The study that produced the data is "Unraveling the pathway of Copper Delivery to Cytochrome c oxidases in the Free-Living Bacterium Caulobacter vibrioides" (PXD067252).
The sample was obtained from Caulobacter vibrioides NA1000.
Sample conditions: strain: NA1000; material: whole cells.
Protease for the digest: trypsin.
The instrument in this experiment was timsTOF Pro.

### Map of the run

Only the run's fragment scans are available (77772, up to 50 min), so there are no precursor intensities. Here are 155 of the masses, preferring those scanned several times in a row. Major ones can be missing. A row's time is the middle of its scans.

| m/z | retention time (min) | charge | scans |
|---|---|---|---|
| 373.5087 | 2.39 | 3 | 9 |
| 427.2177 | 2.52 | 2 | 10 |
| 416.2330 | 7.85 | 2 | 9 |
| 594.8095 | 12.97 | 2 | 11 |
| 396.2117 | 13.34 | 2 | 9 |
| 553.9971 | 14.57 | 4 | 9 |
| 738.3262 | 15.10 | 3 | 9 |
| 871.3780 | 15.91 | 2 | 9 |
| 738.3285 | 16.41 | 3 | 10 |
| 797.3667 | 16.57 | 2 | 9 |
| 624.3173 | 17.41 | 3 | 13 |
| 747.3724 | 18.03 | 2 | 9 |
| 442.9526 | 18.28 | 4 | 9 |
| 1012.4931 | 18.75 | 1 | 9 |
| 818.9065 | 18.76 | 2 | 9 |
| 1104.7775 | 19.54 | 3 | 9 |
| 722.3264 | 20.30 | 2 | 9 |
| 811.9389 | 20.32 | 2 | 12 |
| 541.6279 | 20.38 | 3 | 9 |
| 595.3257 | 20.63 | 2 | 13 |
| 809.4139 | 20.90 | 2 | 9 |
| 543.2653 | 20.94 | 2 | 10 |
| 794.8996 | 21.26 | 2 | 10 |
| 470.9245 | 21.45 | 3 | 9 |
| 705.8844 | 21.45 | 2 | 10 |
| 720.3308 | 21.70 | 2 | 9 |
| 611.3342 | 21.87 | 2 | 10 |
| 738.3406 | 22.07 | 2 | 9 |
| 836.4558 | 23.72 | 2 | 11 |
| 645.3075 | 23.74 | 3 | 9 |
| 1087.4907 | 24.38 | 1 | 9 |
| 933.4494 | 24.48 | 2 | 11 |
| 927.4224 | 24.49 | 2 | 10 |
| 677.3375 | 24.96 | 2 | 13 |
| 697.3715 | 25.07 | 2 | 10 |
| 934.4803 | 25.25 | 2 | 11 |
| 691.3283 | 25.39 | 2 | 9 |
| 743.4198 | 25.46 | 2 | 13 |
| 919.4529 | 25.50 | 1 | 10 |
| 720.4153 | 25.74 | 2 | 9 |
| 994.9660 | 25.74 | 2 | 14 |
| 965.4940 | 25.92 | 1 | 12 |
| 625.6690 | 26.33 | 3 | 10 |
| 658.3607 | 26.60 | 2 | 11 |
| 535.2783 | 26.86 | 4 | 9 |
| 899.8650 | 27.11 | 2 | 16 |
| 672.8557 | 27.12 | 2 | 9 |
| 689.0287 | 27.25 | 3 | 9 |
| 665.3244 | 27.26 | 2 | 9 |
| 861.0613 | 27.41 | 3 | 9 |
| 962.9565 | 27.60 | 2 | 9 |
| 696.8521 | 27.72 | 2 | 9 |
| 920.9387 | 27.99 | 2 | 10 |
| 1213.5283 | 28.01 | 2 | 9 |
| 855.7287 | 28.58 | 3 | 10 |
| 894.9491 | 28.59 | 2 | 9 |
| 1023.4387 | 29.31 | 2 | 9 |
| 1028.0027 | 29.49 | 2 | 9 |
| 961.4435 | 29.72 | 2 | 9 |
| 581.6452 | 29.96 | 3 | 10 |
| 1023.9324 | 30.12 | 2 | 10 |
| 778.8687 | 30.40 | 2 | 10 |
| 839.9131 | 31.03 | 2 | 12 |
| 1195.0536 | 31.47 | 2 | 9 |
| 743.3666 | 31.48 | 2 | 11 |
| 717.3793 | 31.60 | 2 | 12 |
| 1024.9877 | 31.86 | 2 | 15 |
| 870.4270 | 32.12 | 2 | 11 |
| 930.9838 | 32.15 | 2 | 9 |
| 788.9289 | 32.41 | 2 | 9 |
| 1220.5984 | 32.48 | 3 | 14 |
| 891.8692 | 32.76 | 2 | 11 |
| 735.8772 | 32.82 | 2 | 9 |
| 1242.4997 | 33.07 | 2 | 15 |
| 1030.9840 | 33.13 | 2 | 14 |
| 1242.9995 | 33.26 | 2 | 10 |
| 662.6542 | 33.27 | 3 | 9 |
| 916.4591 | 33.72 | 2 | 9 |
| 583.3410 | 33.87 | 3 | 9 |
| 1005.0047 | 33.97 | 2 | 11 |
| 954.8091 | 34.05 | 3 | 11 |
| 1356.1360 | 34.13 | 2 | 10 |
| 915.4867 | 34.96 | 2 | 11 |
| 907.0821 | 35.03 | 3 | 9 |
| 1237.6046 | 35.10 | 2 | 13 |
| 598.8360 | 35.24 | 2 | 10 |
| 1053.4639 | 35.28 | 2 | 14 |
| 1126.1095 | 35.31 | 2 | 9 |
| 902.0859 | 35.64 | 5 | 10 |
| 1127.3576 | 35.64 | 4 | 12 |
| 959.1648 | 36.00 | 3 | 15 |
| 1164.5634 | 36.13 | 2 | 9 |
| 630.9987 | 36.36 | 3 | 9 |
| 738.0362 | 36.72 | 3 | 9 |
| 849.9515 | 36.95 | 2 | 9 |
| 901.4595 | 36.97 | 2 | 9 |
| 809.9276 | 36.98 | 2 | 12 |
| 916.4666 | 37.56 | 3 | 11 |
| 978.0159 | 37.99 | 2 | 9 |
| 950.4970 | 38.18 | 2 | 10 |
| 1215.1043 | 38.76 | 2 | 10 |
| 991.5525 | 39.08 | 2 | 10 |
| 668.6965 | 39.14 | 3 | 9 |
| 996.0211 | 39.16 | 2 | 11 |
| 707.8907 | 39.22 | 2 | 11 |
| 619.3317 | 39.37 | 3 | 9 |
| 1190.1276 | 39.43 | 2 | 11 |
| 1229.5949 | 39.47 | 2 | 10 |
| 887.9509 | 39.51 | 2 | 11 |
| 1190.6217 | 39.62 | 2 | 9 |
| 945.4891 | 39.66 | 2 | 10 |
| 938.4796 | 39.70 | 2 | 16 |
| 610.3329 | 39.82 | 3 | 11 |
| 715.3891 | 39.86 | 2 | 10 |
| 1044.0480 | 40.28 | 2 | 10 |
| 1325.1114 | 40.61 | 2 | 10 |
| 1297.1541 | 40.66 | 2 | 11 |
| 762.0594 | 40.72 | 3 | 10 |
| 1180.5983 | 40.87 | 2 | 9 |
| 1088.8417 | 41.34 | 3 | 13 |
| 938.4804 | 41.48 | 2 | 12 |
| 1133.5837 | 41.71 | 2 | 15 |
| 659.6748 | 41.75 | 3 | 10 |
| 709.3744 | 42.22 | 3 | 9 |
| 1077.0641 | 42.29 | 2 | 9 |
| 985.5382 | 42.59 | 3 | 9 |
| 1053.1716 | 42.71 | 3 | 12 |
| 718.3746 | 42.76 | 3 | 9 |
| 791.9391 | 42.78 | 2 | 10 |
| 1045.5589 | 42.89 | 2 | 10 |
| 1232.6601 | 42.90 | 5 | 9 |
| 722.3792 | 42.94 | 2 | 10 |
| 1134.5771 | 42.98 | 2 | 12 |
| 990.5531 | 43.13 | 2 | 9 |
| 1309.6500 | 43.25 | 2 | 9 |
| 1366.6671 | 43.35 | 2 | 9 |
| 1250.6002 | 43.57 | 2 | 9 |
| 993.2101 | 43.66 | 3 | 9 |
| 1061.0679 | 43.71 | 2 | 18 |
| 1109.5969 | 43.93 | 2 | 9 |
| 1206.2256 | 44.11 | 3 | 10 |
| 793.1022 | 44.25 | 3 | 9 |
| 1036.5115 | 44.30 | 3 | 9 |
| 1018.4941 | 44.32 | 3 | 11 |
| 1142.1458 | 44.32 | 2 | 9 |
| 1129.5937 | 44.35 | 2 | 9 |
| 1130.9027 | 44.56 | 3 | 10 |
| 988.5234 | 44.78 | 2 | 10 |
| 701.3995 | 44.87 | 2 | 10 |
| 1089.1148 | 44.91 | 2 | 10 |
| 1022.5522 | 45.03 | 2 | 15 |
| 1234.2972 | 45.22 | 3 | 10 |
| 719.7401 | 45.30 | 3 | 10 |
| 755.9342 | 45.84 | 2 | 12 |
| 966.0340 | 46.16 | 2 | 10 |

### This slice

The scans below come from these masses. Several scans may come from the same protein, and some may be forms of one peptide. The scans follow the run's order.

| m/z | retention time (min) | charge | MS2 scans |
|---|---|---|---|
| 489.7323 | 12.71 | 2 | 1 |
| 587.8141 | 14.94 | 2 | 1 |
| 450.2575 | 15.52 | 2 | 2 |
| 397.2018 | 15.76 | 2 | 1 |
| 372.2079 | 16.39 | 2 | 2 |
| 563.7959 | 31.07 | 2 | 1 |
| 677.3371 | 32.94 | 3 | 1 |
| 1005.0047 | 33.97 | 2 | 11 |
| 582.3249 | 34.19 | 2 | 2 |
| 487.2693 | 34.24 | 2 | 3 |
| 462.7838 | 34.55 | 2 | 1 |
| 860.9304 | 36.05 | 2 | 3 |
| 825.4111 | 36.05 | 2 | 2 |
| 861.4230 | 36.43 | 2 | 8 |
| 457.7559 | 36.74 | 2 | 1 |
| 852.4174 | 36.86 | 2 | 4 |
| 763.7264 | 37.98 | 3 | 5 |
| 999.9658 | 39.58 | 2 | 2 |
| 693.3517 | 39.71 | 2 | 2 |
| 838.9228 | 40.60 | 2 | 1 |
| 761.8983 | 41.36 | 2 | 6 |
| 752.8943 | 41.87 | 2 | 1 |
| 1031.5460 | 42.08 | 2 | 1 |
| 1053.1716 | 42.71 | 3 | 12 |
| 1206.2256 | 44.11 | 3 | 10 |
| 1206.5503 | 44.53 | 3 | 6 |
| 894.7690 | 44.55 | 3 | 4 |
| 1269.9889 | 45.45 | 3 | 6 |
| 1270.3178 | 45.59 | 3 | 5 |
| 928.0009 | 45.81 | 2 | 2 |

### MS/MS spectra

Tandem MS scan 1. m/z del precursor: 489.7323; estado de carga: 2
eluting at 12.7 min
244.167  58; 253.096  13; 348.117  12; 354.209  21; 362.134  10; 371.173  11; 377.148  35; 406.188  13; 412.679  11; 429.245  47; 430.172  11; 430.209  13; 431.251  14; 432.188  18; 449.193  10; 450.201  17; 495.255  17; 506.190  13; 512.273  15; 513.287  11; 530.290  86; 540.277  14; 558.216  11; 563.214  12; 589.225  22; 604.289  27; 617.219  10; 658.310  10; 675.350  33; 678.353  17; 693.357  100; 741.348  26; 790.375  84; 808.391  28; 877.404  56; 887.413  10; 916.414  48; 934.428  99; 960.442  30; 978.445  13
Proposed peptide: TSD(-18.01)YTGQPK
Assignment confidence: 60%
Close rivals: TS(-18.01)DYTGQPK, probability 25%
Localization is not certain.
Explained peaks, assuming the first: 693.357 (y6+), 530.290 (y5+), 790.375 (y7+), 244.167 (y2+), 877.404 (y8+), 429.245 (y4+), 675.350 (y6-H2O+), 589.225 (b6-H2O+), 450.201 (internal YTGQ), 348.117 (internal SD(-18.01)Y), 362.134 (internal D(-18.01)YT)

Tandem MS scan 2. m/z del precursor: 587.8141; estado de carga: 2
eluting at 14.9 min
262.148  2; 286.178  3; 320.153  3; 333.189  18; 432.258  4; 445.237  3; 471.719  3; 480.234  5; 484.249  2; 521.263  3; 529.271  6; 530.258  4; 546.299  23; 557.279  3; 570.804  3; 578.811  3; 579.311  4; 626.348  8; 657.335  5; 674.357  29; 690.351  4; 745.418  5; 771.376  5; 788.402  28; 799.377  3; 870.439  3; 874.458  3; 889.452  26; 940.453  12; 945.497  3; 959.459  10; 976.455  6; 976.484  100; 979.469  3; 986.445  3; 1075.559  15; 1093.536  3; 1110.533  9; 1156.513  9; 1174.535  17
Proposed peptide: VVSTNQNVASR
Assignment confidence: 99%
Explained peaks: 976.484 (y9+), 674.357 (y6+), 788.402 (y7+), 889.452 (y8+), 546.299 (y5+), 333.189 (y3+), 1075.559 (y10+), 959.459 (y9-NH3+), 529.271 (y5-NH3+), 657.335 (y6-NH3+), 771.376 (y7-NH3+), 480.234 (y9-NH3++), 432.258 (y4+), 579.311 (precursor-H2O++ isotope), 286.178 (b3+), 578.811 (precursor-H2O++), 262.148 (y2+)

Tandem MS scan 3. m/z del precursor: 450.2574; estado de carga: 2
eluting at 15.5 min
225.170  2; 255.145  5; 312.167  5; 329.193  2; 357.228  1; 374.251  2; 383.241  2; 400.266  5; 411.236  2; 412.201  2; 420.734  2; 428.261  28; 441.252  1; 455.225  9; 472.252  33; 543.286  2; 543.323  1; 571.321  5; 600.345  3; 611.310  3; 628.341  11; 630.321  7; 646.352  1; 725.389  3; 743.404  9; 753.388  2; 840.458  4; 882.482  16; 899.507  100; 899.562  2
Proposed peptide: RLSDVGPR
Assignment confidence: 99%
Explained peaks: 899.507 (precursor+), 472.252 (b4+), 428.261 (y4+), 628.341 (b6+), 455.225 (b4-NH3+), 743.404 (y7+), 630.321 (y6+), 312.167 (y3-NH3+), 571.321 (b5+), 255.145 (y2-NH3+), 600.345 (a6+), 611.310 (b6-NH3+), 725.389 (b7+), 411.236 (y4-NH3+), 543.286 (y5+), 329.193 (y3+), 441.252 (precursor-H2O++), 543.323 (a5+), 357.228 (b3+)

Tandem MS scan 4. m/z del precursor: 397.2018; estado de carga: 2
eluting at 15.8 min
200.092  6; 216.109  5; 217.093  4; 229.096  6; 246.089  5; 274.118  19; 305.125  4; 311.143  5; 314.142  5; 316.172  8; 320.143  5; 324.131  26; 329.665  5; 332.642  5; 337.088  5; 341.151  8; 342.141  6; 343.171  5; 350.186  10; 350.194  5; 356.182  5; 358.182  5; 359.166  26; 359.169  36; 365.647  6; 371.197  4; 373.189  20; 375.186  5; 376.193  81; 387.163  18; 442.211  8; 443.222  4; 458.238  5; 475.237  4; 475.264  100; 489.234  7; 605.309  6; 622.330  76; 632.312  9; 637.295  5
Proposed peptide: GNFVNSR
Assignment confidence: 95%
Explained peaks: 475.264 (y4+), 376.193 (y3+), 622.330 (y5+), 359.166 (y3-NH3+), 605.309 (y5-NH3+), 458.238 (y4-NH3+), 358.182 (y3-H2O+)

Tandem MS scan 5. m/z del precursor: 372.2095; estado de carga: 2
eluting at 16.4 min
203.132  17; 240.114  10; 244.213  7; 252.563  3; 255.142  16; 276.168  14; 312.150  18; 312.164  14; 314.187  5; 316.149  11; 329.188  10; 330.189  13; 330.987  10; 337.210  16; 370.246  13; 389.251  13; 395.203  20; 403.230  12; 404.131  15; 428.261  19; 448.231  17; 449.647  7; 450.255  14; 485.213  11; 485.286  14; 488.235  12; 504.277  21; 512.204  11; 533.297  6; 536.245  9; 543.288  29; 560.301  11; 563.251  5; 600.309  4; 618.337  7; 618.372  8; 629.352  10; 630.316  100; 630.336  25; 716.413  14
Against scan 3, this peptide measures about 156.10 Da lighter. The peaks in common include that scan's y3+, y4+, y5+ and y6+. Shifted by that mass: that scan's b4+ to 316.149 (b3+ here).
Proposed peptide: LSDVGPR
Assignment confidence: 90%
Explained peaks: 630.316 (y6+), 543.288 (y5+), 428.261 (y4+), 255.142 (y2-NH3+), 312.164 (y3-NH3+), 316.149 (b3+), 329.188 (y3+)

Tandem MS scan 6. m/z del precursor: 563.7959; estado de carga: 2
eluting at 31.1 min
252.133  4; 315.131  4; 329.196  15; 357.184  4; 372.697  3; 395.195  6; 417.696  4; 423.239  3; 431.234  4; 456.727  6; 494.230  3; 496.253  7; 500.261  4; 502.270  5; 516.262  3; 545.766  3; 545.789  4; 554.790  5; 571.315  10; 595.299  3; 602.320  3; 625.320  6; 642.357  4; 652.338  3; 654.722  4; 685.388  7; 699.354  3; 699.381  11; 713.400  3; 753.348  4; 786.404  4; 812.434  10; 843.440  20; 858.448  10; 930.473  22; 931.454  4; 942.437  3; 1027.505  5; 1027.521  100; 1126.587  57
Proposed peptide: VPSGSGAIEPGR
Assignment confidence: 99%
Explained peaks: 1027.521 (y11+), 1126.587 (precursor+), 930.473 (y10+), 843.440 (y9+), 329.196 (y3+), 699.381 (y7+), 571.315 (y5+), 456.727 (y10-H2O++), 625.320 (y6-NH3+), 554.790 (precursor-H2O++), 786.404 (y8+), 642.357 (y6+)

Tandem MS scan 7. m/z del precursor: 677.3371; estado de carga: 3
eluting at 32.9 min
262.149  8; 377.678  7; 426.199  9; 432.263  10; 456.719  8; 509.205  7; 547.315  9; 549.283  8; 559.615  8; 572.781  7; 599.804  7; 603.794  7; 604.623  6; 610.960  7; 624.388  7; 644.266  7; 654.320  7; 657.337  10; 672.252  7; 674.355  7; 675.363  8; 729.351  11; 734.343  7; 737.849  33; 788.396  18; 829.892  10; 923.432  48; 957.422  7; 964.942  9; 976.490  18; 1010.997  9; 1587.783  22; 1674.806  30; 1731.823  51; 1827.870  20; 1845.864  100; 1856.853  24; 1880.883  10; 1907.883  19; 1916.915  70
Relative to scan 2, this peptide measures about 855.38 Da heavier. Shared peaks include that scan's y2+, y4+, y6+, y7+ and y9+.
Proposed peptide: LANGSIDYVVSTNQNVASR plus a sodium ion in place of a proton (+21.982 Da), site not determined
Assignment confidence: 90%
Explained peaks: 1845.864 (y17+), 1916.915 (y18+), 1731.823 (y16+), 923.432 (y17++), 737.849 (y13++), 1674.806 (y15+), 1587.783 (y14+), 1827.870 (y17-H2O+), 976.490 (y9+), 788.396 (y7+), 432.263 (y4+), 657.337 (y6-NH3+), 426.199 (b5-NH3+), 262.149 (y2+), 674.355 (y6+)

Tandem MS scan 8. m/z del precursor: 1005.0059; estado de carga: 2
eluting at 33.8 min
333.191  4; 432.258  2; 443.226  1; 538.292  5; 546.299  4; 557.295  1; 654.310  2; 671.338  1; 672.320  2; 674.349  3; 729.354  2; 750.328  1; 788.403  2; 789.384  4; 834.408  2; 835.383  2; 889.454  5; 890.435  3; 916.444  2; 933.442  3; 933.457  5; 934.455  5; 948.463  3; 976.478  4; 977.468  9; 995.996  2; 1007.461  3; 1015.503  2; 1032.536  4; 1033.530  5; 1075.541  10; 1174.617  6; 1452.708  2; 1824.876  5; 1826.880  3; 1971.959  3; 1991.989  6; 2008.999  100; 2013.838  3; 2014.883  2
Compared with scan 7, this peptide measures about 20.99 Da lighter. Shared peaks include that scan's y4+, y6+, y7+ and y9+. Moved by the same mass: scan 7's y17+ to 1824.876.
Proposed peptide: LAN(+0.98)GSIDYVVSTNQNVASR
Assignment confidence: 70%
Explained peaks: 2008.999 (precursor+), 1075.541 (y10+), 1174.617 (y11+), 1033.530 (b10+), 934.455 (b9+), 1824.876 (y17+), 889.454 (y8+), 333.191 (y3+), 546.299 (y5+), 976.478 (y9+), 948.463 (y18++), 674.349 (y6+), 1015.503 (b10-H2O+), 835.383 (b8+), 995.996 (precursor-H2O++), 916.444 (b9-H2O+), 654.310 (b7-H2O+), 672.320 (b7+), 788.403 (y7+), 432.258 (y4+), 1452.708 (y13+), 557.295 (b6+)

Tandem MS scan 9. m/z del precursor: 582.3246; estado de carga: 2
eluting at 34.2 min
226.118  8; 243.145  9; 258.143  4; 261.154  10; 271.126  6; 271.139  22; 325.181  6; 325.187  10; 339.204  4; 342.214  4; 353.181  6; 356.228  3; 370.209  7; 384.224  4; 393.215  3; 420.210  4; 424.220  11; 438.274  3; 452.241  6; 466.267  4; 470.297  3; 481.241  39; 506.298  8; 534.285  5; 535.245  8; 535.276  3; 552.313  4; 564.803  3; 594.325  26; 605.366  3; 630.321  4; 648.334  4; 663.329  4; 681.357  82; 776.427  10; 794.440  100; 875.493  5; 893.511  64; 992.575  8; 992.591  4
Proposed peptide: GNVVLSLGYNK
Assignment confidence: 99%
Explained peaks: 794.440 (y7+), 681.357 (y6+), 893.511 (y8+), 481.241 (y4+), 594.325 (y5+), 271.139 (b3+), 424.220 (y3+), 261.154 (y2+), 776.427 (y7-H2O+), 243.145 (a3+), 992.575 (y9+), 370.209 (b4+), 353.181 (b4-NH3+), 875.493 (y8-H2O+), 552.313 (b6-H2O+), 342.214 (a4+), 466.267 (b5-NH3+), 258.143 (internal SLG)

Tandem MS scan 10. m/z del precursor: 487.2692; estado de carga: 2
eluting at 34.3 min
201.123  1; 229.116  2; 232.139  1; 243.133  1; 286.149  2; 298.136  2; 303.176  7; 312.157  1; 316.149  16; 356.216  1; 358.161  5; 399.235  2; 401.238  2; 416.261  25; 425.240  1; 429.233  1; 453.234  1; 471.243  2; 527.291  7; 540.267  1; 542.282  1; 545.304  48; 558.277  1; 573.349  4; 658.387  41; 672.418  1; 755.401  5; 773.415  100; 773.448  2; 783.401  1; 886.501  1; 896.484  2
Proposed peptide: SLDLELAGR
Assignment confidence: 99%
Explained peaks: 773.415 (y7+), 545.304 (y5+), 658.387 (y6+), 416.261 (y4+), 316.149 (b3+), 303.176 (y3+), 527.291 (y5-H2O+), 358.161 (internal DLE), 755.401 (y7-H2O+), 471.243 (internal LDLE), 401.238 (a4+), 399.235 (y4-NH3+), 229.116 (internal LD), 286.149 (y3-NH3+), 298.136 (b3-H2O+), 886.501 (y8+), 558.277 (b5+), 232.139 (y2+), 356.216 (internal LEL), 429.233 (b4+), 201.123 (b2+), 243.133 (internal LE), 540.267 (b5-H2O+)

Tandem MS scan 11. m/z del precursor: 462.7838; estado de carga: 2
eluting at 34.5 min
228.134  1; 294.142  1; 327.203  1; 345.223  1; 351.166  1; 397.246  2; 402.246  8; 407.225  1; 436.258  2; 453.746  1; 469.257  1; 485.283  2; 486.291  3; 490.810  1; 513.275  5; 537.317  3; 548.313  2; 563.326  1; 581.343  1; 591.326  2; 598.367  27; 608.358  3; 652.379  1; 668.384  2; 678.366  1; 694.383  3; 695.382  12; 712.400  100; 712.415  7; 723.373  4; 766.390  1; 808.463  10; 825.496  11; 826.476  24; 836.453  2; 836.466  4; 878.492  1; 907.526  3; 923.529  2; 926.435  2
Proposed peptide: VINLT(-18.01)GLGR
Assignment confidence: 90%
Explained peaks: 598.367 (y6+), 695.382 (y7-NH3+), 825.496 (y8+), 808.463 (y8-NH3+), 402.246 (y4+), 712.415 (y7+), 485.283 (y5+), 228.134 (internal GLG), 345.223 (y3+), 327.203 (b3+), 581.343 (y6-NH3+)

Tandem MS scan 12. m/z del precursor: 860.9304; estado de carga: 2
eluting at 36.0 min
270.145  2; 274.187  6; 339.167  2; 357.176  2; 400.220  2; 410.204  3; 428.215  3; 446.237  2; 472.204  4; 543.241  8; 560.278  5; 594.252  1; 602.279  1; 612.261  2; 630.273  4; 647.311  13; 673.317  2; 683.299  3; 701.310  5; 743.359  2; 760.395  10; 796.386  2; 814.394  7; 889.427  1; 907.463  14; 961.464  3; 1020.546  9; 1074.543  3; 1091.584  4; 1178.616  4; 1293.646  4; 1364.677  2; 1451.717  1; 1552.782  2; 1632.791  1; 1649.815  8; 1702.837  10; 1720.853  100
Proposed peptide: APTSADSALFLSNGDVR
Assignment confidence: 99%
Explained peaks: 1720.853 (precursor+), 907.463 (y8+), 647.311 (y6+), 760.395 (y7+), 1020.546 (y9+), 1649.815 (y16+), 543.241 (b6+), 814.394 (b9+), 274.187 (y2+), 701.310 (b8+), 560.278 (y5+), 472.204 (internal PTSAD), 1091.584 (y10+), 1293.646 (y12+), 1178.616 (y11+), 630.273 (b7+), 428.215 (b5+), 961.464 (b10+), 410.204 (b5-H2O+), 683.299 (b8-H2O+), 1074.543 (b11+), 357.176 (b4+), 612.261 (b7-H2O+), 796.386 (b9-H2O+), 270.145 (b3+), 446.237 (y4+), 339.167 (b4-H2O+), 400.220 (a5+), 1364.677 (y13+), 673.317 (a8+), 1451.717 (y14+), 602.279 (a7+), 1632.791 (y16-NH3+)

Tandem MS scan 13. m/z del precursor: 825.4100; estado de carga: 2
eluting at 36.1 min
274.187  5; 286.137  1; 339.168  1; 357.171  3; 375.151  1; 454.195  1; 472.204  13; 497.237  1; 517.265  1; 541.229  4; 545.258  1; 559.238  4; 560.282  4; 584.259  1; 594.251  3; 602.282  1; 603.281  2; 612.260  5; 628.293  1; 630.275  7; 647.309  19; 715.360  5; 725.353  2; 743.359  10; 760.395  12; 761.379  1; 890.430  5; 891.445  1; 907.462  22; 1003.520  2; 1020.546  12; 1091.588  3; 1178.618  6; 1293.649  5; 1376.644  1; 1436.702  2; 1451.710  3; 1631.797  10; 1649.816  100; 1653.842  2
Relative to scan 12, the neutral mass is about 71.04 Da lighter. Recurring here: scan 12's y6+, y7+, y8+, y9+, y10+, y11+, y12+ and y14+. Shifted by that mass: that scan's b4+ to 286.137 (b3+ here), b5+ to 357.171 (b4+ here), b6+ to 472.204 (b5+ here), b7+ to 559.238 (b6+ here), b8+ to 630.275 (b7+ here).
Proposed peptide: PTSADSALFLSNGDVR
Assignment confidence: 99%
Explained peaks: 1649.816 (precursor+), 907.462 (y8+), 647.309 (y6+), 472.204 (b5+), 1020.546 (y9+), 760.395 (y7+), 743.359 (b8+), 630.275 (b7+), 1178.618 (y11+), 274.187 (y2+), 890.430 (b9+), 612.260 (b7-H2O+), 715.360 (a8+), 1293.649 (y12+), 559.238 (b6+), 560.282 (y5+), 541.229 (b6-H2O+), 357.171 (b4+), 1091.588 (y10+), 1451.710 (y14+), 725.353 (b8-H2O+), 1003.520 (b10+), 375.151 (internal TSAD), 602.282 (a7+), 339.168 (b4-H2O+), 286.137 (b3+), 454.195 (b5-H2O+), 1376.644 (b14+)

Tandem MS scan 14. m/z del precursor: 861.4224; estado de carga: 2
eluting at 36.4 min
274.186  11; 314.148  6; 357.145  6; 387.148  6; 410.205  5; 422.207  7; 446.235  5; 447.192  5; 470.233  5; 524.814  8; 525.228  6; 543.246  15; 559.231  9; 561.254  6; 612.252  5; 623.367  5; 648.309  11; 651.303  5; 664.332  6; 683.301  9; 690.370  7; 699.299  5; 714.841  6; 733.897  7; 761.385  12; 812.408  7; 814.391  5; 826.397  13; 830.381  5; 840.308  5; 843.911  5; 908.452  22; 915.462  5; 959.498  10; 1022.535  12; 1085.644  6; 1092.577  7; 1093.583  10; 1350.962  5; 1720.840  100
Compared with scan 12, this peptide measures about 0.98 Da heavier. Recurring here: that scan's b6+, b9+, y2+ and y4+. Moved by the same mass: that scan's y5+ to 561.254, y7+ to 761.385, y8+ to 908.452, y10+ to 1092.577.
Proposed peptide: APTSADSALFLSN(+0.98)GDVR
Assignment confidence: 90%
Explained peaks: 908.452 (y8+), 543.246 (b6+), 761.385 (y7+), 274.186 (y2+), 683.301 (b8-H2O+), 1092.577 (y10+), 561.254 (y5+), 525.228 (b6-H2O+), 612.252 (b7-H2O+), 814.391 (b9+), 446.235 (y4+), 410.205 (b5-H2O+)

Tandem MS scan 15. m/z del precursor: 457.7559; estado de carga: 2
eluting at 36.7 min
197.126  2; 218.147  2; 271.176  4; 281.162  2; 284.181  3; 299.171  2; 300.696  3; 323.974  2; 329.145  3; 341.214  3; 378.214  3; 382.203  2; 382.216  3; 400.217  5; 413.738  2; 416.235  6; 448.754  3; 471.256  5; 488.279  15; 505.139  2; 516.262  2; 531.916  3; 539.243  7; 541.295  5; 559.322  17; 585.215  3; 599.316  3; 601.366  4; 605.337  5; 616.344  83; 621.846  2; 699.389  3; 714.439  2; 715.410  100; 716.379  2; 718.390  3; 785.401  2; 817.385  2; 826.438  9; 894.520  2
Proposed peptide: AQVGAAELR
Assignment confidence: 99%
Explained peaks: 715.410 (y7+), 616.344 (y6+), 559.322 (y5+), 488.279 (y4+), 826.438 (y8-NH3+), 400.217 (y3-NH3+), 471.256 (y4-NH3+), 271.176 (a3+), 599.316 (y6-NH3+), 329.145 (internal GAAE), 448.754 (precursor-H2O++), 281.162 (b3-H2O+), 299.171 (b3+)

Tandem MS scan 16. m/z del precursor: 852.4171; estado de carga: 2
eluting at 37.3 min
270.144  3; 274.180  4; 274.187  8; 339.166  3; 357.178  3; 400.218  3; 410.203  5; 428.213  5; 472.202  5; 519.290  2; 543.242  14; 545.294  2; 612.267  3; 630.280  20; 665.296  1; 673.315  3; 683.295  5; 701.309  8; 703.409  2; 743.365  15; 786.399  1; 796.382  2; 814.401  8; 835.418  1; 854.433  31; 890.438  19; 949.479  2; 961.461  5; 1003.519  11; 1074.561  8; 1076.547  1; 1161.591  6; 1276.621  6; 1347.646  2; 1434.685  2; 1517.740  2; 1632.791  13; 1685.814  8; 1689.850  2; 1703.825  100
Relative to scan 12, this peptide measures about 17.03 Da lighter. The peaks in common include scan 12's b5+, b6+, b7+, b8+, b9+, b10+, b11+ and y2+. Shifted by that mass: that scan's y7+ to 743.365, y8+ to 890.438, y9+ to 1003.519, y12+ to 1276.621, y13+ to 1347.646.
Proposed peptide: APTSADSALFLSN(-17.03)GDVR
Assignment confidence: 65%
Explained peaks: 1703.825 (precursor+), 630.280 (b7+), 890.438 (y8+), 743.365 (y7+), 543.242 (b6+), 1632.791 (y16+), 1003.519 (y9+), 814.401 (b9+), 1074.561 (b11+), 701.309 (b8+), 274.187 (y2+), 1161.591 (b12+), 1276.621 (y12+), 472.202 (internal PTSAD), 428.213 (b5+), 683.295 (b8-H2O+), 961.461 (b10+), 410.203 (b5-H2O+), 357.178 (b4+), 339.166 (b4-H2O+), 673.315 (a8+), 612.267 (b7-H2O+), 270.144 (b3+), 400.218 (a5+), 1517.740 (y15-H2O+), 1347.646 (y13+), 796.382 (b9-H2O+), 1434.685 (y14+), 786.399 (a9+)

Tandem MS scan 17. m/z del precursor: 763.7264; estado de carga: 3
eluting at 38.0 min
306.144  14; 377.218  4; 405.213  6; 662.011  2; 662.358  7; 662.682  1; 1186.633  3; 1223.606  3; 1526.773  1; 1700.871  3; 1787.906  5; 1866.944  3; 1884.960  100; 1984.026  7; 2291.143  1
Proposed peptide: TGFVPSGSGAIEPGRVDPFVSGR
Assignment confidence: 90%
Explained peaks: 1884.960 (y19+), 306.144 (b3+), 662.358 (y6+), 1984.026 (y20+), 405.213 (b4+), 1787.906 (y18+), 377.218 (a4+), 1700.871 (y17+), 1866.944 (y19-H2O+), 1186.633 (y11+), 662.011 (y20+++)

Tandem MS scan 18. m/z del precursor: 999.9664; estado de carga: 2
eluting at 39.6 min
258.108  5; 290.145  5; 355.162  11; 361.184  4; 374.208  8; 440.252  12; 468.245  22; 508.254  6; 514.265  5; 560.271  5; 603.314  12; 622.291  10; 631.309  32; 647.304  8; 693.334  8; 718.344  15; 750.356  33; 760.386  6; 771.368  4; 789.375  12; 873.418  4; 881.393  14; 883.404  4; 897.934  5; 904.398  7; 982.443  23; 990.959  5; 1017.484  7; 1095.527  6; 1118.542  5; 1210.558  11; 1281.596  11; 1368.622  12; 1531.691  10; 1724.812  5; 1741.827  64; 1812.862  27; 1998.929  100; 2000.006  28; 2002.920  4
Proposed peptide: GEAPIYSADLTMGANFADR
Assignment confidence: 99%
Explained peaks: 1998.929 (precursor+), 1741.827 (y16+), 750.356 (y7+), 631.309 (b6+), 1812.862 (y17+), 982.443 (y9+), 468.245 (b5+), 718.344 (b7+), 881.393 (y8+), 1368.622 (y13+), 440.252 (a5+), 603.314 (a6+), 789.375 (b8+), 1281.596 (y12+), 1210.558 (y11+), 355.162 (b4+), 1531.691 (y14+), 622.291 (y5+), 374.208 (internal PIY), 693.334 (y6+), 647.304 (internal PIYSAD), 904.398 (b9+), 1017.484 (b10+), 508.254 (y4+), 1095.527 (y10+), 990.959 (precursor-H2O++), 1724.812 (y16-NH3+), 1118.542 (b11+), 258.108 (b3+), 897.934 (y17-H2O++), 290.145 (y2+), 361.184 (y3+), 771.368 (b8-H2O+)

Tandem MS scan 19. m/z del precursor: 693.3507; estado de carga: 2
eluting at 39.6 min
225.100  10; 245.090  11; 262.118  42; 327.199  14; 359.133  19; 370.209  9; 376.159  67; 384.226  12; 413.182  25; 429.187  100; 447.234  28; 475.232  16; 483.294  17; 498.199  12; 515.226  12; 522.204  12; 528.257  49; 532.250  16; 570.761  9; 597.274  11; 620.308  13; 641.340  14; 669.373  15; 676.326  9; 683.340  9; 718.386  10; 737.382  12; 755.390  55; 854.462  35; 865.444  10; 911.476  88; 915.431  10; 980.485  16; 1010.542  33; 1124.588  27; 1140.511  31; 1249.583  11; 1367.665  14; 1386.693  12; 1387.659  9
Proposed peptide: FNNVGVNLVWSH
Assignment confidence: 99%
Explained peaks: 429.187 (y3+), 911.476 (y8+), 376.159 (b3+), 755.390 (y6+), 528.257 (y4+), 262.118 (b2+), 854.462 (y7+), 1010.542 (y9+), 447.234 (y8-H2O++), 1124.588 (y10+), 359.133 (b3-NH3+), 475.232 (b4+), 532.250 (b5+), 641.340 (y5+), 384.226 (internal GVNL), 737.382 (y6-H2O+), 515.226 (b5-NH3+), 245.090 (b2-NH3+), 225.100 (y2-H2O+), 370.209 (internal NVGV)

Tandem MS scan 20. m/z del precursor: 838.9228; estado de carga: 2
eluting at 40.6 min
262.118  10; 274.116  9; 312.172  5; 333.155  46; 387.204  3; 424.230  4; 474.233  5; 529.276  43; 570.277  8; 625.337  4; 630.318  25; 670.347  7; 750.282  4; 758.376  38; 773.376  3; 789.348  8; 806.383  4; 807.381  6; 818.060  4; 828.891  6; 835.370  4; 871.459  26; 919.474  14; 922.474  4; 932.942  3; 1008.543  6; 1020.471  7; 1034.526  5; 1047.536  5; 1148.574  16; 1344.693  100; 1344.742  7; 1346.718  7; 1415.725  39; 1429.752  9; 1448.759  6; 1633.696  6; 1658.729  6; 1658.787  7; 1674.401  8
Proposed peptide: NFAPVNYIQTPQER
Assignment confidence: 99%
Explained peaks: 1344.693 (y11+), 333.155 (b3+), 529.276 (b5+), 1415.725 (y12+), 758.376 (y6+), 871.459 (y7+), 630.318 (y5+), 1148.574 (b10+), 919.474 (b8+), 262.118 (b2+), 789.348 (b7-NH3+), 1034.526 (y8+), 474.233 (internal PVNY), 806.383 (b7+)

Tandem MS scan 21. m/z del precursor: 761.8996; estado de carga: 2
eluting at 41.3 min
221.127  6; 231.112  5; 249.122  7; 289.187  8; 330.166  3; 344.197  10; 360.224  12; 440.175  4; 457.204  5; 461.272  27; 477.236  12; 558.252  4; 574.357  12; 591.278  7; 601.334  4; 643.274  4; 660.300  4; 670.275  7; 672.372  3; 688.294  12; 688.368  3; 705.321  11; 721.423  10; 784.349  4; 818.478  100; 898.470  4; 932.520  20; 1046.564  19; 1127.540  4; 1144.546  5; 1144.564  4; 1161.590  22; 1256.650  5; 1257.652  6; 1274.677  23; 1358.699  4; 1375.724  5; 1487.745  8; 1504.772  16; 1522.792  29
Proposed peptide: FTLDNNPFLTAAAK
Assignment confidence: 99%
Explained peaks: 818.478 (y8+), 1522.792 (precursor+), 461.272 (y5+), 1274.677 (y12+), 1161.590 (y11+), 932.520 (y9+), 1046.564 (y10+), 574.357 (y6+), 688.294 (b6-NH3+), 360.224 (y4+), 477.236 (b4+), 705.321 (b6+), 344.197 (b3-H2O+), 721.423 (y7+), 289.187 (y3+), 249.122 (b2+), 591.278 (b5+), 1257.652 (y12-NH3+), 221.127 (a2+), 1375.724 (y13+), 231.112 (b2-H2O+), 457.204 (internal LDNN), 601.334 (internal PFLTAA), 1144.564 (y11-NH3+), 688.368 (y13++), 330.166 (internal TLD)

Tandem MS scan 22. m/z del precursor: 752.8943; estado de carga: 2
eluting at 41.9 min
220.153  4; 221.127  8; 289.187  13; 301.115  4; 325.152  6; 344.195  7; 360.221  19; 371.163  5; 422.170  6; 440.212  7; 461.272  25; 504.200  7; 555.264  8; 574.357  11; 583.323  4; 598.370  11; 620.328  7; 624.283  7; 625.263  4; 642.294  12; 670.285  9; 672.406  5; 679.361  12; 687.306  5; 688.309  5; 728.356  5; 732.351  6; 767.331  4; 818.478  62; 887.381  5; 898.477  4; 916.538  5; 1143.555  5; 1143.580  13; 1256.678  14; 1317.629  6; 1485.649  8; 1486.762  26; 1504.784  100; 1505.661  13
Compared with scan 21, the neutral mass is about 18.01 Da lighter. The peaks in common include that scan's y3+, y4+, y5+, y6+ and y8+. Moved by the same mass, divided by the ion's charge: that scan's b6+ to 687.306, y11+ to 1143.580, y12+ to 1256.678, y13++ to 679.361.
Proposed peptide: FTLD(-18.01)NNPFLTAAAK
Assignment confidence: 85%
Explained peaks: 1504.784 (precursor+), 818.478 (y8+), 461.272 (y5+), 360.221 (y4+), 1256.678 (y12+), 289.187 (y3+), 1143.580 (y11+), 679.361 (y13++), 574.357 (y6+), 670.285 (b6-NH3+), 555.264 (b5-H2O+), 221.127 (a2+), 620.328 (y12-NH3++), 344.195 (b3-H2O+), 325.152 (internal LD(-18.01)N), 687.306 (b6+), 767.331 (b7-NH3+)

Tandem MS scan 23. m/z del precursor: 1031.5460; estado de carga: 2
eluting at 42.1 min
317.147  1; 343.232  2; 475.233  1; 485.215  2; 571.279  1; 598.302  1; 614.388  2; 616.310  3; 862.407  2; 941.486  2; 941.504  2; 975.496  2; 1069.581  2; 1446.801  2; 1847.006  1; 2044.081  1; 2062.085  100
Proposed peptide: TNTWLYTIKPDDISAPVK
Assignment confidence: 90%
Explained peaks: 2062.085 (precursor+), 616.310 (b5+), 614.388 (y6+), 941.486 (y9+), 1069.581 (y10+), 975.496 (b8-H2O+), 1446.801 (y13+), 862.407 (b7-H2O+), 485.215 (b4-H2O+), 343.232 (y3+), 317.147 (b3+), 1847.006 (y16+), 598.302 (b5-H2O+)

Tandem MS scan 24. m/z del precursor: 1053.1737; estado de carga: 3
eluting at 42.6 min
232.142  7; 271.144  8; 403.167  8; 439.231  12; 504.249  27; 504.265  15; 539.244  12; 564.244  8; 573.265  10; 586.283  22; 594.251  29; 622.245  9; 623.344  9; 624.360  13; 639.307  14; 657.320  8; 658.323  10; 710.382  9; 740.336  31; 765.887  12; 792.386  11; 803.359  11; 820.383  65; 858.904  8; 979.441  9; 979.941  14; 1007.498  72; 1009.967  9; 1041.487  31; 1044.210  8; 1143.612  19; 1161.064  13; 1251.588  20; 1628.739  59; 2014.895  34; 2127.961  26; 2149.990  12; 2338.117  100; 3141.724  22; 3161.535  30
Proposed peptide: NLTQEAYPILGGNASP(+15.99)SNSGYPAVYDVMGR
Assignment confidence: 90%
Explained peaks: 2338.117 (y23+), 1007.498 (y9+), 820.383 (b7+), 1628.739 (y15+), 2014.895 (y20+), 740.336 (y6+), 504.249 (y9++), 2127.961 (y21+), 586.283 (b5+), 1143.612 (b10+), 639.307 (b6-H2O+), 979.941 (y19++ isotope), 439.231 (b4-H2O+), 803.359 (b7-NH3+), 792.386 (a7+), 622.245 (internal P(+15.99)SNSGY), 979.441 (y19++), 403.167 (internal DVMG), 657.320 (b6+), 232.142 (y2+)

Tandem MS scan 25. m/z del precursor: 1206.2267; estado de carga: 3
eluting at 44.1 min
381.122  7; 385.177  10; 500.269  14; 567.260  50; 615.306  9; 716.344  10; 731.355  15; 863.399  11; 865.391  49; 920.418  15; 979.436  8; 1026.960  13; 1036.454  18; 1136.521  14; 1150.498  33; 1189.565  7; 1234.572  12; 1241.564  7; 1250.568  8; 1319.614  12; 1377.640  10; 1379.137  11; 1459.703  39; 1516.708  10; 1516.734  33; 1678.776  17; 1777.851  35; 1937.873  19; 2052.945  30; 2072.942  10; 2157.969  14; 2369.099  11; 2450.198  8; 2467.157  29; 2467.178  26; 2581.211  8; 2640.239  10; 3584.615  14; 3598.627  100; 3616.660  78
Proposed peptide: VTDAIDTFGGGTANLMNVC(+57.02)YGPLVNGNPNSPYC(+57.02)K
Assignment confidence: 99%
Explained peaks: 3616.660 (precursor+), 567.260 (y4+), 865.391 (y7+), 1459.703 (y13+), 1777.851 (b18+), 1150.498 (y10+), 1516.734 (y14+), 2052.945 (y18+), 2467.157 (b24+), 1937.873 (b19+), 1036.454 (y9+), 1678.776 (b17+), 920.418 (y16++), 2157.969 (b21+), 500.269 (b5+), 1026.960 (y18++), 863.399 (b8+), 1377.640 (y26++), 2640.239 (y24+), 716.344 (b7+), 615.306 (b6+), 979.436 (y8+), 2581.211 (b25+), 381.122 (internal C(+57.02)YG), 1241.564 (y22++)

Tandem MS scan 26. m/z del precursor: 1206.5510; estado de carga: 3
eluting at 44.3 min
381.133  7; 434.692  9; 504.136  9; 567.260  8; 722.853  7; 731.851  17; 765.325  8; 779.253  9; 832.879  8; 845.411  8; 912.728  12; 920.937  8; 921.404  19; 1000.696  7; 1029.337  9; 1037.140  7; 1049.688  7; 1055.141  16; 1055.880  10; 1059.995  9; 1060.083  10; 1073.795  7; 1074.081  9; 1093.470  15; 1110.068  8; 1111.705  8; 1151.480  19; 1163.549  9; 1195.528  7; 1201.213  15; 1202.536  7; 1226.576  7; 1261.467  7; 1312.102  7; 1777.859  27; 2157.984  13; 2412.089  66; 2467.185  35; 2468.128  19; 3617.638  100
Proposed peptide: VTDAIDTFGGGTANLMNVC(+57.02)YGPLVN(+0.98)GNPNSPYC(+57.02)K
Assignment confidence: 40%
Close rivals: VTDAIDTFGGGTANLMNVC(+57.02)YGPLVNGN(+0.98)PNSPYC(+57.02)K, probability 5%; VTDAIDTFGGGTANLMNVC(+57.02)YGPLVNGNPN(+0.98)SPYC(+57.02)K, probability 5%
Localization is not certain.
Explained peaks, assuming the first: 3617.638 (precursor+), 2412.089 (y21+), 2467.185 (b24+), 1777.859 (b18+), 1151.480 (y10+), 2157.984 (b21+), 567.260 (y4+), 845.411 (b8-H2O+), 1312.102 (y24-H2O++)

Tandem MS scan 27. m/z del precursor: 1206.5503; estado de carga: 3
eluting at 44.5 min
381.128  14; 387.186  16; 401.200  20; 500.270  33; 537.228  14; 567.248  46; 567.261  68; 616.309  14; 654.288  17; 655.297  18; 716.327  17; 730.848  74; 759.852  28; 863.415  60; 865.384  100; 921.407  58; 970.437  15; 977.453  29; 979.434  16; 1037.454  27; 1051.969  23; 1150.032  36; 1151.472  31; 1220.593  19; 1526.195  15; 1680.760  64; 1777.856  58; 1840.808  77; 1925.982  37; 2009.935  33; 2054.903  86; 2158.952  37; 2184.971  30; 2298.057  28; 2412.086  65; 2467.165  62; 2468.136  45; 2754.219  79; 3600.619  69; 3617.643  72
Relative to scan 25, the neutral mass is about 0.97 Da heavier. Recurring here: that scan's b5+, b8+, b18+, b24+, y4+, y7+ and y8+. Shifted by that mass: that scan's y10+ to 1151.472.
Proposed peptide: VTDAIDTFGGGTANLMNVC(+57.02)YGPLVN(+0.98)GNPNSPYC(+57.02)K
Assignment confidence: 80%
Close rivals: VTDAIDTFGGGTANLMNVC(+57.02)YGPLVNGN(+0.98)PNSPYC(+57.02)K, probability 5%
Localization is not certain.
Explained peaks, assuming the first: 865.384 (y7+), 1840.808 (y16+), 730.848 (y13++), 3617.643 (precursor+), 567.261 (y4+), 2412.086 (y21+), 1680.760 (y15+), 2467.165 (b24+), 863.415 (b8+), 1777.856 (b18+), 567.248 (y10-H2O++), 500.270 (b5+), 1151.472 (y10+), 2184.971 (y19+), 977.453 (b10+), 2298.057 (y20+), 401.200 (internal TDAI), 654.288 (y5+), 387.186 (b4+), 979.434 (y8+), 970.437 (y17++)

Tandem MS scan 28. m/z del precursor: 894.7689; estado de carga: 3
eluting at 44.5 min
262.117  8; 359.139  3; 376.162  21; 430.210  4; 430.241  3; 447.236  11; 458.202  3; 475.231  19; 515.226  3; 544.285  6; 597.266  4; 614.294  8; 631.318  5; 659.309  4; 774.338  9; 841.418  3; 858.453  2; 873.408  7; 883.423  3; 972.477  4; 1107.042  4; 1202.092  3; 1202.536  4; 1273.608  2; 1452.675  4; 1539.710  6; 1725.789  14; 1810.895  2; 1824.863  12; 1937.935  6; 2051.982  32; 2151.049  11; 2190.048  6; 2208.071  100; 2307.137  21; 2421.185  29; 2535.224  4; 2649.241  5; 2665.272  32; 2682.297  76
Relative to scan 19, the neutral mass is about 1296.60 Da heavier. Shared peaks include scan 19's b2+, b3+ and b4+. Shifted by that mass: scan 19's y3+ to 1725.789 (y15+ here), y4+ to 1824.863 (y16+ here), y5+ to 1937.935 (y17+ here), y6+ to 2051.982 (y18+ here), y7+ to 2151.049 (y19+ here).
Proposed peptide: FNNVGVNLVWSHLDDVVDDNPASR
Assignment confidence: 99%
Explained peaks: 2208.071 (y20+), 2682.297 (precursor+), 2051.982 (y18+), 376.162 (b3+), 2307.137 (y21+), 475.231 (b4+), 1725.789 (y15+), 1824.863 (y16+), 2151.049 (y19+), 447.236 (a4+), 774.338 (y7+), 614.294 (b6-NH3+), 262.117 (b2+), 873.408 (y8+), 544.285 (y5+), 1937.935 (y17+), 1539.710 (y14+), 2190.048 (y20-H2O+), 631.318 (b6+), 659.309 (y6+), 1452.675 (y13+), 972.477 (y9+), 1202.536 (y11+), 2535.224 (y23+), 359.139 (b3-NH3+), 515.226 (b5-NH3+), 841.418 (b8-NH3+), 430.241 (y4+), 458.202 (b4-NH3+), 858.453 (b8+)

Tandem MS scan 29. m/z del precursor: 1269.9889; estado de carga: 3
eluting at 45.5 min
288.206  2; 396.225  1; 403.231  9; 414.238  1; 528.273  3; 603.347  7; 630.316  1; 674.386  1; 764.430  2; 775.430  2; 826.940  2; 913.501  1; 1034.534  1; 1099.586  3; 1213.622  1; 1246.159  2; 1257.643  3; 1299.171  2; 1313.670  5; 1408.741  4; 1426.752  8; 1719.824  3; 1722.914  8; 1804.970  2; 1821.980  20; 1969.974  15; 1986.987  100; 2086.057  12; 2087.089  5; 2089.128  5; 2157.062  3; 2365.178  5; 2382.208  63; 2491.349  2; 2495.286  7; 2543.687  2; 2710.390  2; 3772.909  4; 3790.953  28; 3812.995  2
Proposed peptide: ASGVVNTENLLNTLPQAVPGITSNVNNGSNGTATVDLR
Assignment confidence: 90%
Explained peaks: 1986.987 (y20+), 2382.208 (y24+), 1821.980 (b18+), 1969.974 (y20-NH3+), 2086.057 (y21+), 403.231 (y3+), 1722.914 (b17+), 1426.752 (b14+), 603.347 (y5+), 2495.286 (y25+), 1313.670 (b13+), 2365.178 (y24-NH3+), 2089.128 (b21+), 1408.741 (b14-H2O+), 1719.824 (y17+), 528.273 (b6+), 2157.062 (y22+), 1804.970 (b18-NH3+), 2710.390 (y27+), 775.430 (y7+), 288.206 (y2+), 396.225 (b5-H2O+), 674.386 (y6+), 414.238 (b5+), 1034.534 (y21-H2O++)

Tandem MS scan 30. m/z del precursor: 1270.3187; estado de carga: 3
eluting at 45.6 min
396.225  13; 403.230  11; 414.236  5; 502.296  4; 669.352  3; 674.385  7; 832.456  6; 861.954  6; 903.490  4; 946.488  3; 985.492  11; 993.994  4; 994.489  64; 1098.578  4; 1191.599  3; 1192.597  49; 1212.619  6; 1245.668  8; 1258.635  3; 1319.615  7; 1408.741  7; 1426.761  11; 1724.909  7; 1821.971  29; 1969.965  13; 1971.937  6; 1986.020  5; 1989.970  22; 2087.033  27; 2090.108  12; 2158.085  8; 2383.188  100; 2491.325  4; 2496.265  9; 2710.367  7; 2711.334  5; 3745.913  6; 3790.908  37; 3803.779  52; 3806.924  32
Against scan 29, this peptide measures about 0.99 Da heavier. The peaks in common include that scan's b5+, b14+, b18+, y3+ and y6+. Moved by the same mass: that scan's y21+ to 2087.033, y22+ to 2158.085, y24+ to 2383.188, y25+ to 2496.265, y27+ to 2711.334.
Proposed peptide: ASGVVNTENLLNTLPQAVPGITSNVNN(+0.98)GSNGTATVDLR
Assignment confidence: 70%
Close rivals: ASGVVNTENLLNTLPQAVPGITSNVN(+0.98)NGSNGTATVDLR, probability 15%
Localization is not certain.
Explained peaks, assuming the first: 2383.188 (y24+), 994.489 (y20++), 1821.971 (b18+), 2087.033 (y21+), 1969.965 (y20-H2O+), 396.225 (b5-H2O+), 985.492 (b10+), 1426.761 (b14+), 403.230 (y3+), 2496.265 (y25+), 2158.085 (y22+), 1408.741 (b14-H2O+), 674.385 (y6+), 1319.615 (y13+), 1212.619 (b12+), 832.456 (y8+), 2711.334 (y27+), 414.236 (b5+), 1098.578 (b11+), 502.296 (y4+), 946.488 (y9+)

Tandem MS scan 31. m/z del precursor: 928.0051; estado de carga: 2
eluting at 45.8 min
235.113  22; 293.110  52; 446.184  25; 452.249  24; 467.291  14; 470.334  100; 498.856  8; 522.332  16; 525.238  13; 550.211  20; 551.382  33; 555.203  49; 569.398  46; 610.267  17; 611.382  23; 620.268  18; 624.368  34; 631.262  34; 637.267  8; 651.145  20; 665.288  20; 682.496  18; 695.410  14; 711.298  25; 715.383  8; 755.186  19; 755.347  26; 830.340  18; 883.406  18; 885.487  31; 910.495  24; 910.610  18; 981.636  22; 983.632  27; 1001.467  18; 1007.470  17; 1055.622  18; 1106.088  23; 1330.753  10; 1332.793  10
Proposed peptide: FDVYEGYAEVLVPLLK
Assignment confidence: 90%
Explained peaks: 470.334 (y4+), 569.398 (y5+), 711.298 (b6+), 981.636 (y9+), 682.496 (y6+), 910.610 (y8+), 525.238 (b4+), 1330.753 (y12+)

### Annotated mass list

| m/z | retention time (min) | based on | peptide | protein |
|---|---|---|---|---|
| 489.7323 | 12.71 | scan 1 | TSD(-18.01)YTGQPK (site uncertain) | TonB-dependent receptor (A0A0H3CBS1) |
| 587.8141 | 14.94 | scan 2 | VVSTNQNVASR | TonB-dependent receptor (A0A0H3CBS1) |
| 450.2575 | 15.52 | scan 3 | RLSDVGPR | TonB-dependent receptor (A0A0H3CBS1) |
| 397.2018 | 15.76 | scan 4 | GNFVNSR | TonB-dependent receptor (A0A0H3CBS1) |
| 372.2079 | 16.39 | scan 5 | LSDVGPR | TonB-dependent receptor (A0A0H3CBS1) |
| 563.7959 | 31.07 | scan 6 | VPSGSGAIEPGR | TonB-dependent receptor (A0A0H3CBS1) |
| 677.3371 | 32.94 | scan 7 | LANGSIDYVVSTNQNVASR, carrying a sodium ion in place of a proton (+21.982 Da) at an undetermined site | TonB-dependent receptor (A0A0H3CBS1) |
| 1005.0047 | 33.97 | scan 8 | LAN(+0.98)GSIDYVVSTNQNVASR (uncertain) | TonB-dependent receptor (A0A0H3CBS1), if the peptide is right |
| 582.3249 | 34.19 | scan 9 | GNVVLSLGYNK | TonB-dependent receptor (A0A0H3CBS1) |
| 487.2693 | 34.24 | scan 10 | SLDLELAGR | TonB-dependent receptor (A0A0H3CBS1) |
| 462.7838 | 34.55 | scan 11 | VINLT(-18.01)GLGR | TonB-dependent receptor (A0A0H3CBS1) |
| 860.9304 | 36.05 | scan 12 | APTSADSALFLSNGDVR | TonB-dependent receptor (A0A0H3CBS1) |
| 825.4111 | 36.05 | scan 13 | PTSADSALFLSNGDVR | TonB-dependent receptor (A0A0H3CBS1) |
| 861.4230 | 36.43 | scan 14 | APTSADSALFLSN(+0.98)GDVR | TonB-dependent receptor (A0A0H3CBS1) |
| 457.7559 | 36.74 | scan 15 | AQVGAAELR | TonB-dependent receptor (A0A0H3CBS1) |
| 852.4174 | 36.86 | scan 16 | APTSADSALFLSN(-17.03)GDVR (uncertain) | TonB-dependent receptor (A0A0H3CBS1), if the peptide is right |
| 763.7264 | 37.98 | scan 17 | TGFVPSGSGAIEPGRVDPFVSGR | TonB-dependent receptor (A0A0H3CBS1) |
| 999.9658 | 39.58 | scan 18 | GEAPIYSADLTMGANFADR | TonB-dependent receptor (A0A0H3CBS1) |
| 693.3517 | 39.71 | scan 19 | FNNVGVNLVWSH | TonB-dependent receptor (A0A0H3CBS1) |
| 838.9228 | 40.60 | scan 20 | NFAPVNYIQTPQER | TonB-dependent receptor (A0A0H3CBS1) |
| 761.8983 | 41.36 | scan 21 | FTLDNNPFLTAAAK | TonB-dependent receptor (A0A0H3CBS1) |
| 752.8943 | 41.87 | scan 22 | FTLD(-18.01)NNPFLTAAAK | TonB-dependent receptor (A0A0H3CBS1) |
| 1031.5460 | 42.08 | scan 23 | TNTWLYTIKPDDISAPVK | TonB-dependent receptor (A0A0H3CBS1) |
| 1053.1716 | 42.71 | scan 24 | NLTQEAYPILGGNASP(+15.99)SNSGYPAVYDVMGR | TonB-dependent receptor (A0A0H3CBS1) |
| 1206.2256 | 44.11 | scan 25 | VTDAIDTFGGGTANLMNVC(+57.02)YGPLVNGNPNSPYC(+57.02)K | TonB-dependent receptor (A0A0H3CBS1) |
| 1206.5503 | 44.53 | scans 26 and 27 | VTDAIDTFGGGTANLMNVC(+57.02)YGPLVN(+0.98)GNPNSPYC(+57.02)K (site uncertain) | TonB-dependent receptor (A0A0H3CBS1) |
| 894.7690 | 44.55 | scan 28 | FNNVGVNLVWSHLDDVVDDNPASR | TonB-dependent receptor (A0A0H3CBS1) |
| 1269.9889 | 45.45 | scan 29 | ASGVVNTENLLNTLPQAVPGITSNVNNGSNGTATVDLR | TonB-dependent receptor (A0A0H3CBS1) |
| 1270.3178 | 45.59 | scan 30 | ASGVVNTENLLNTLPQAVPGITSNVNN(+0.98)GSNGTATVDLR (site uncertain) | TonB-dependent receptor (A0A0H3CBS1) |
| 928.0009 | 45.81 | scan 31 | FDVYEGYAEVLVPLLK | TonB-dependent receptor (A0A0H3CBS1) |

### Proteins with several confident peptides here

- Scans 1, 2, 3, 4, 5, 6, 7, 9, 10, 11, 12, 13, 14, 15, 17, 18, 19, 20, 21, 22, 23, 24, 25, 27, 28, 29, 30 and 31: 24 peptides of TonB-dependent receptor (CCNA_02910, A0A0H3CBS1). These scans cover residues 60-106, 187-205, 207-217, 241-289, 299-312, 333-339, 356-369, 415-422, 584-599, 606-623, 749-782, 787-805, 838-855, 885-908 and 940-969 of its 979 residues. Scans 8, 16 and 26 may belong here too.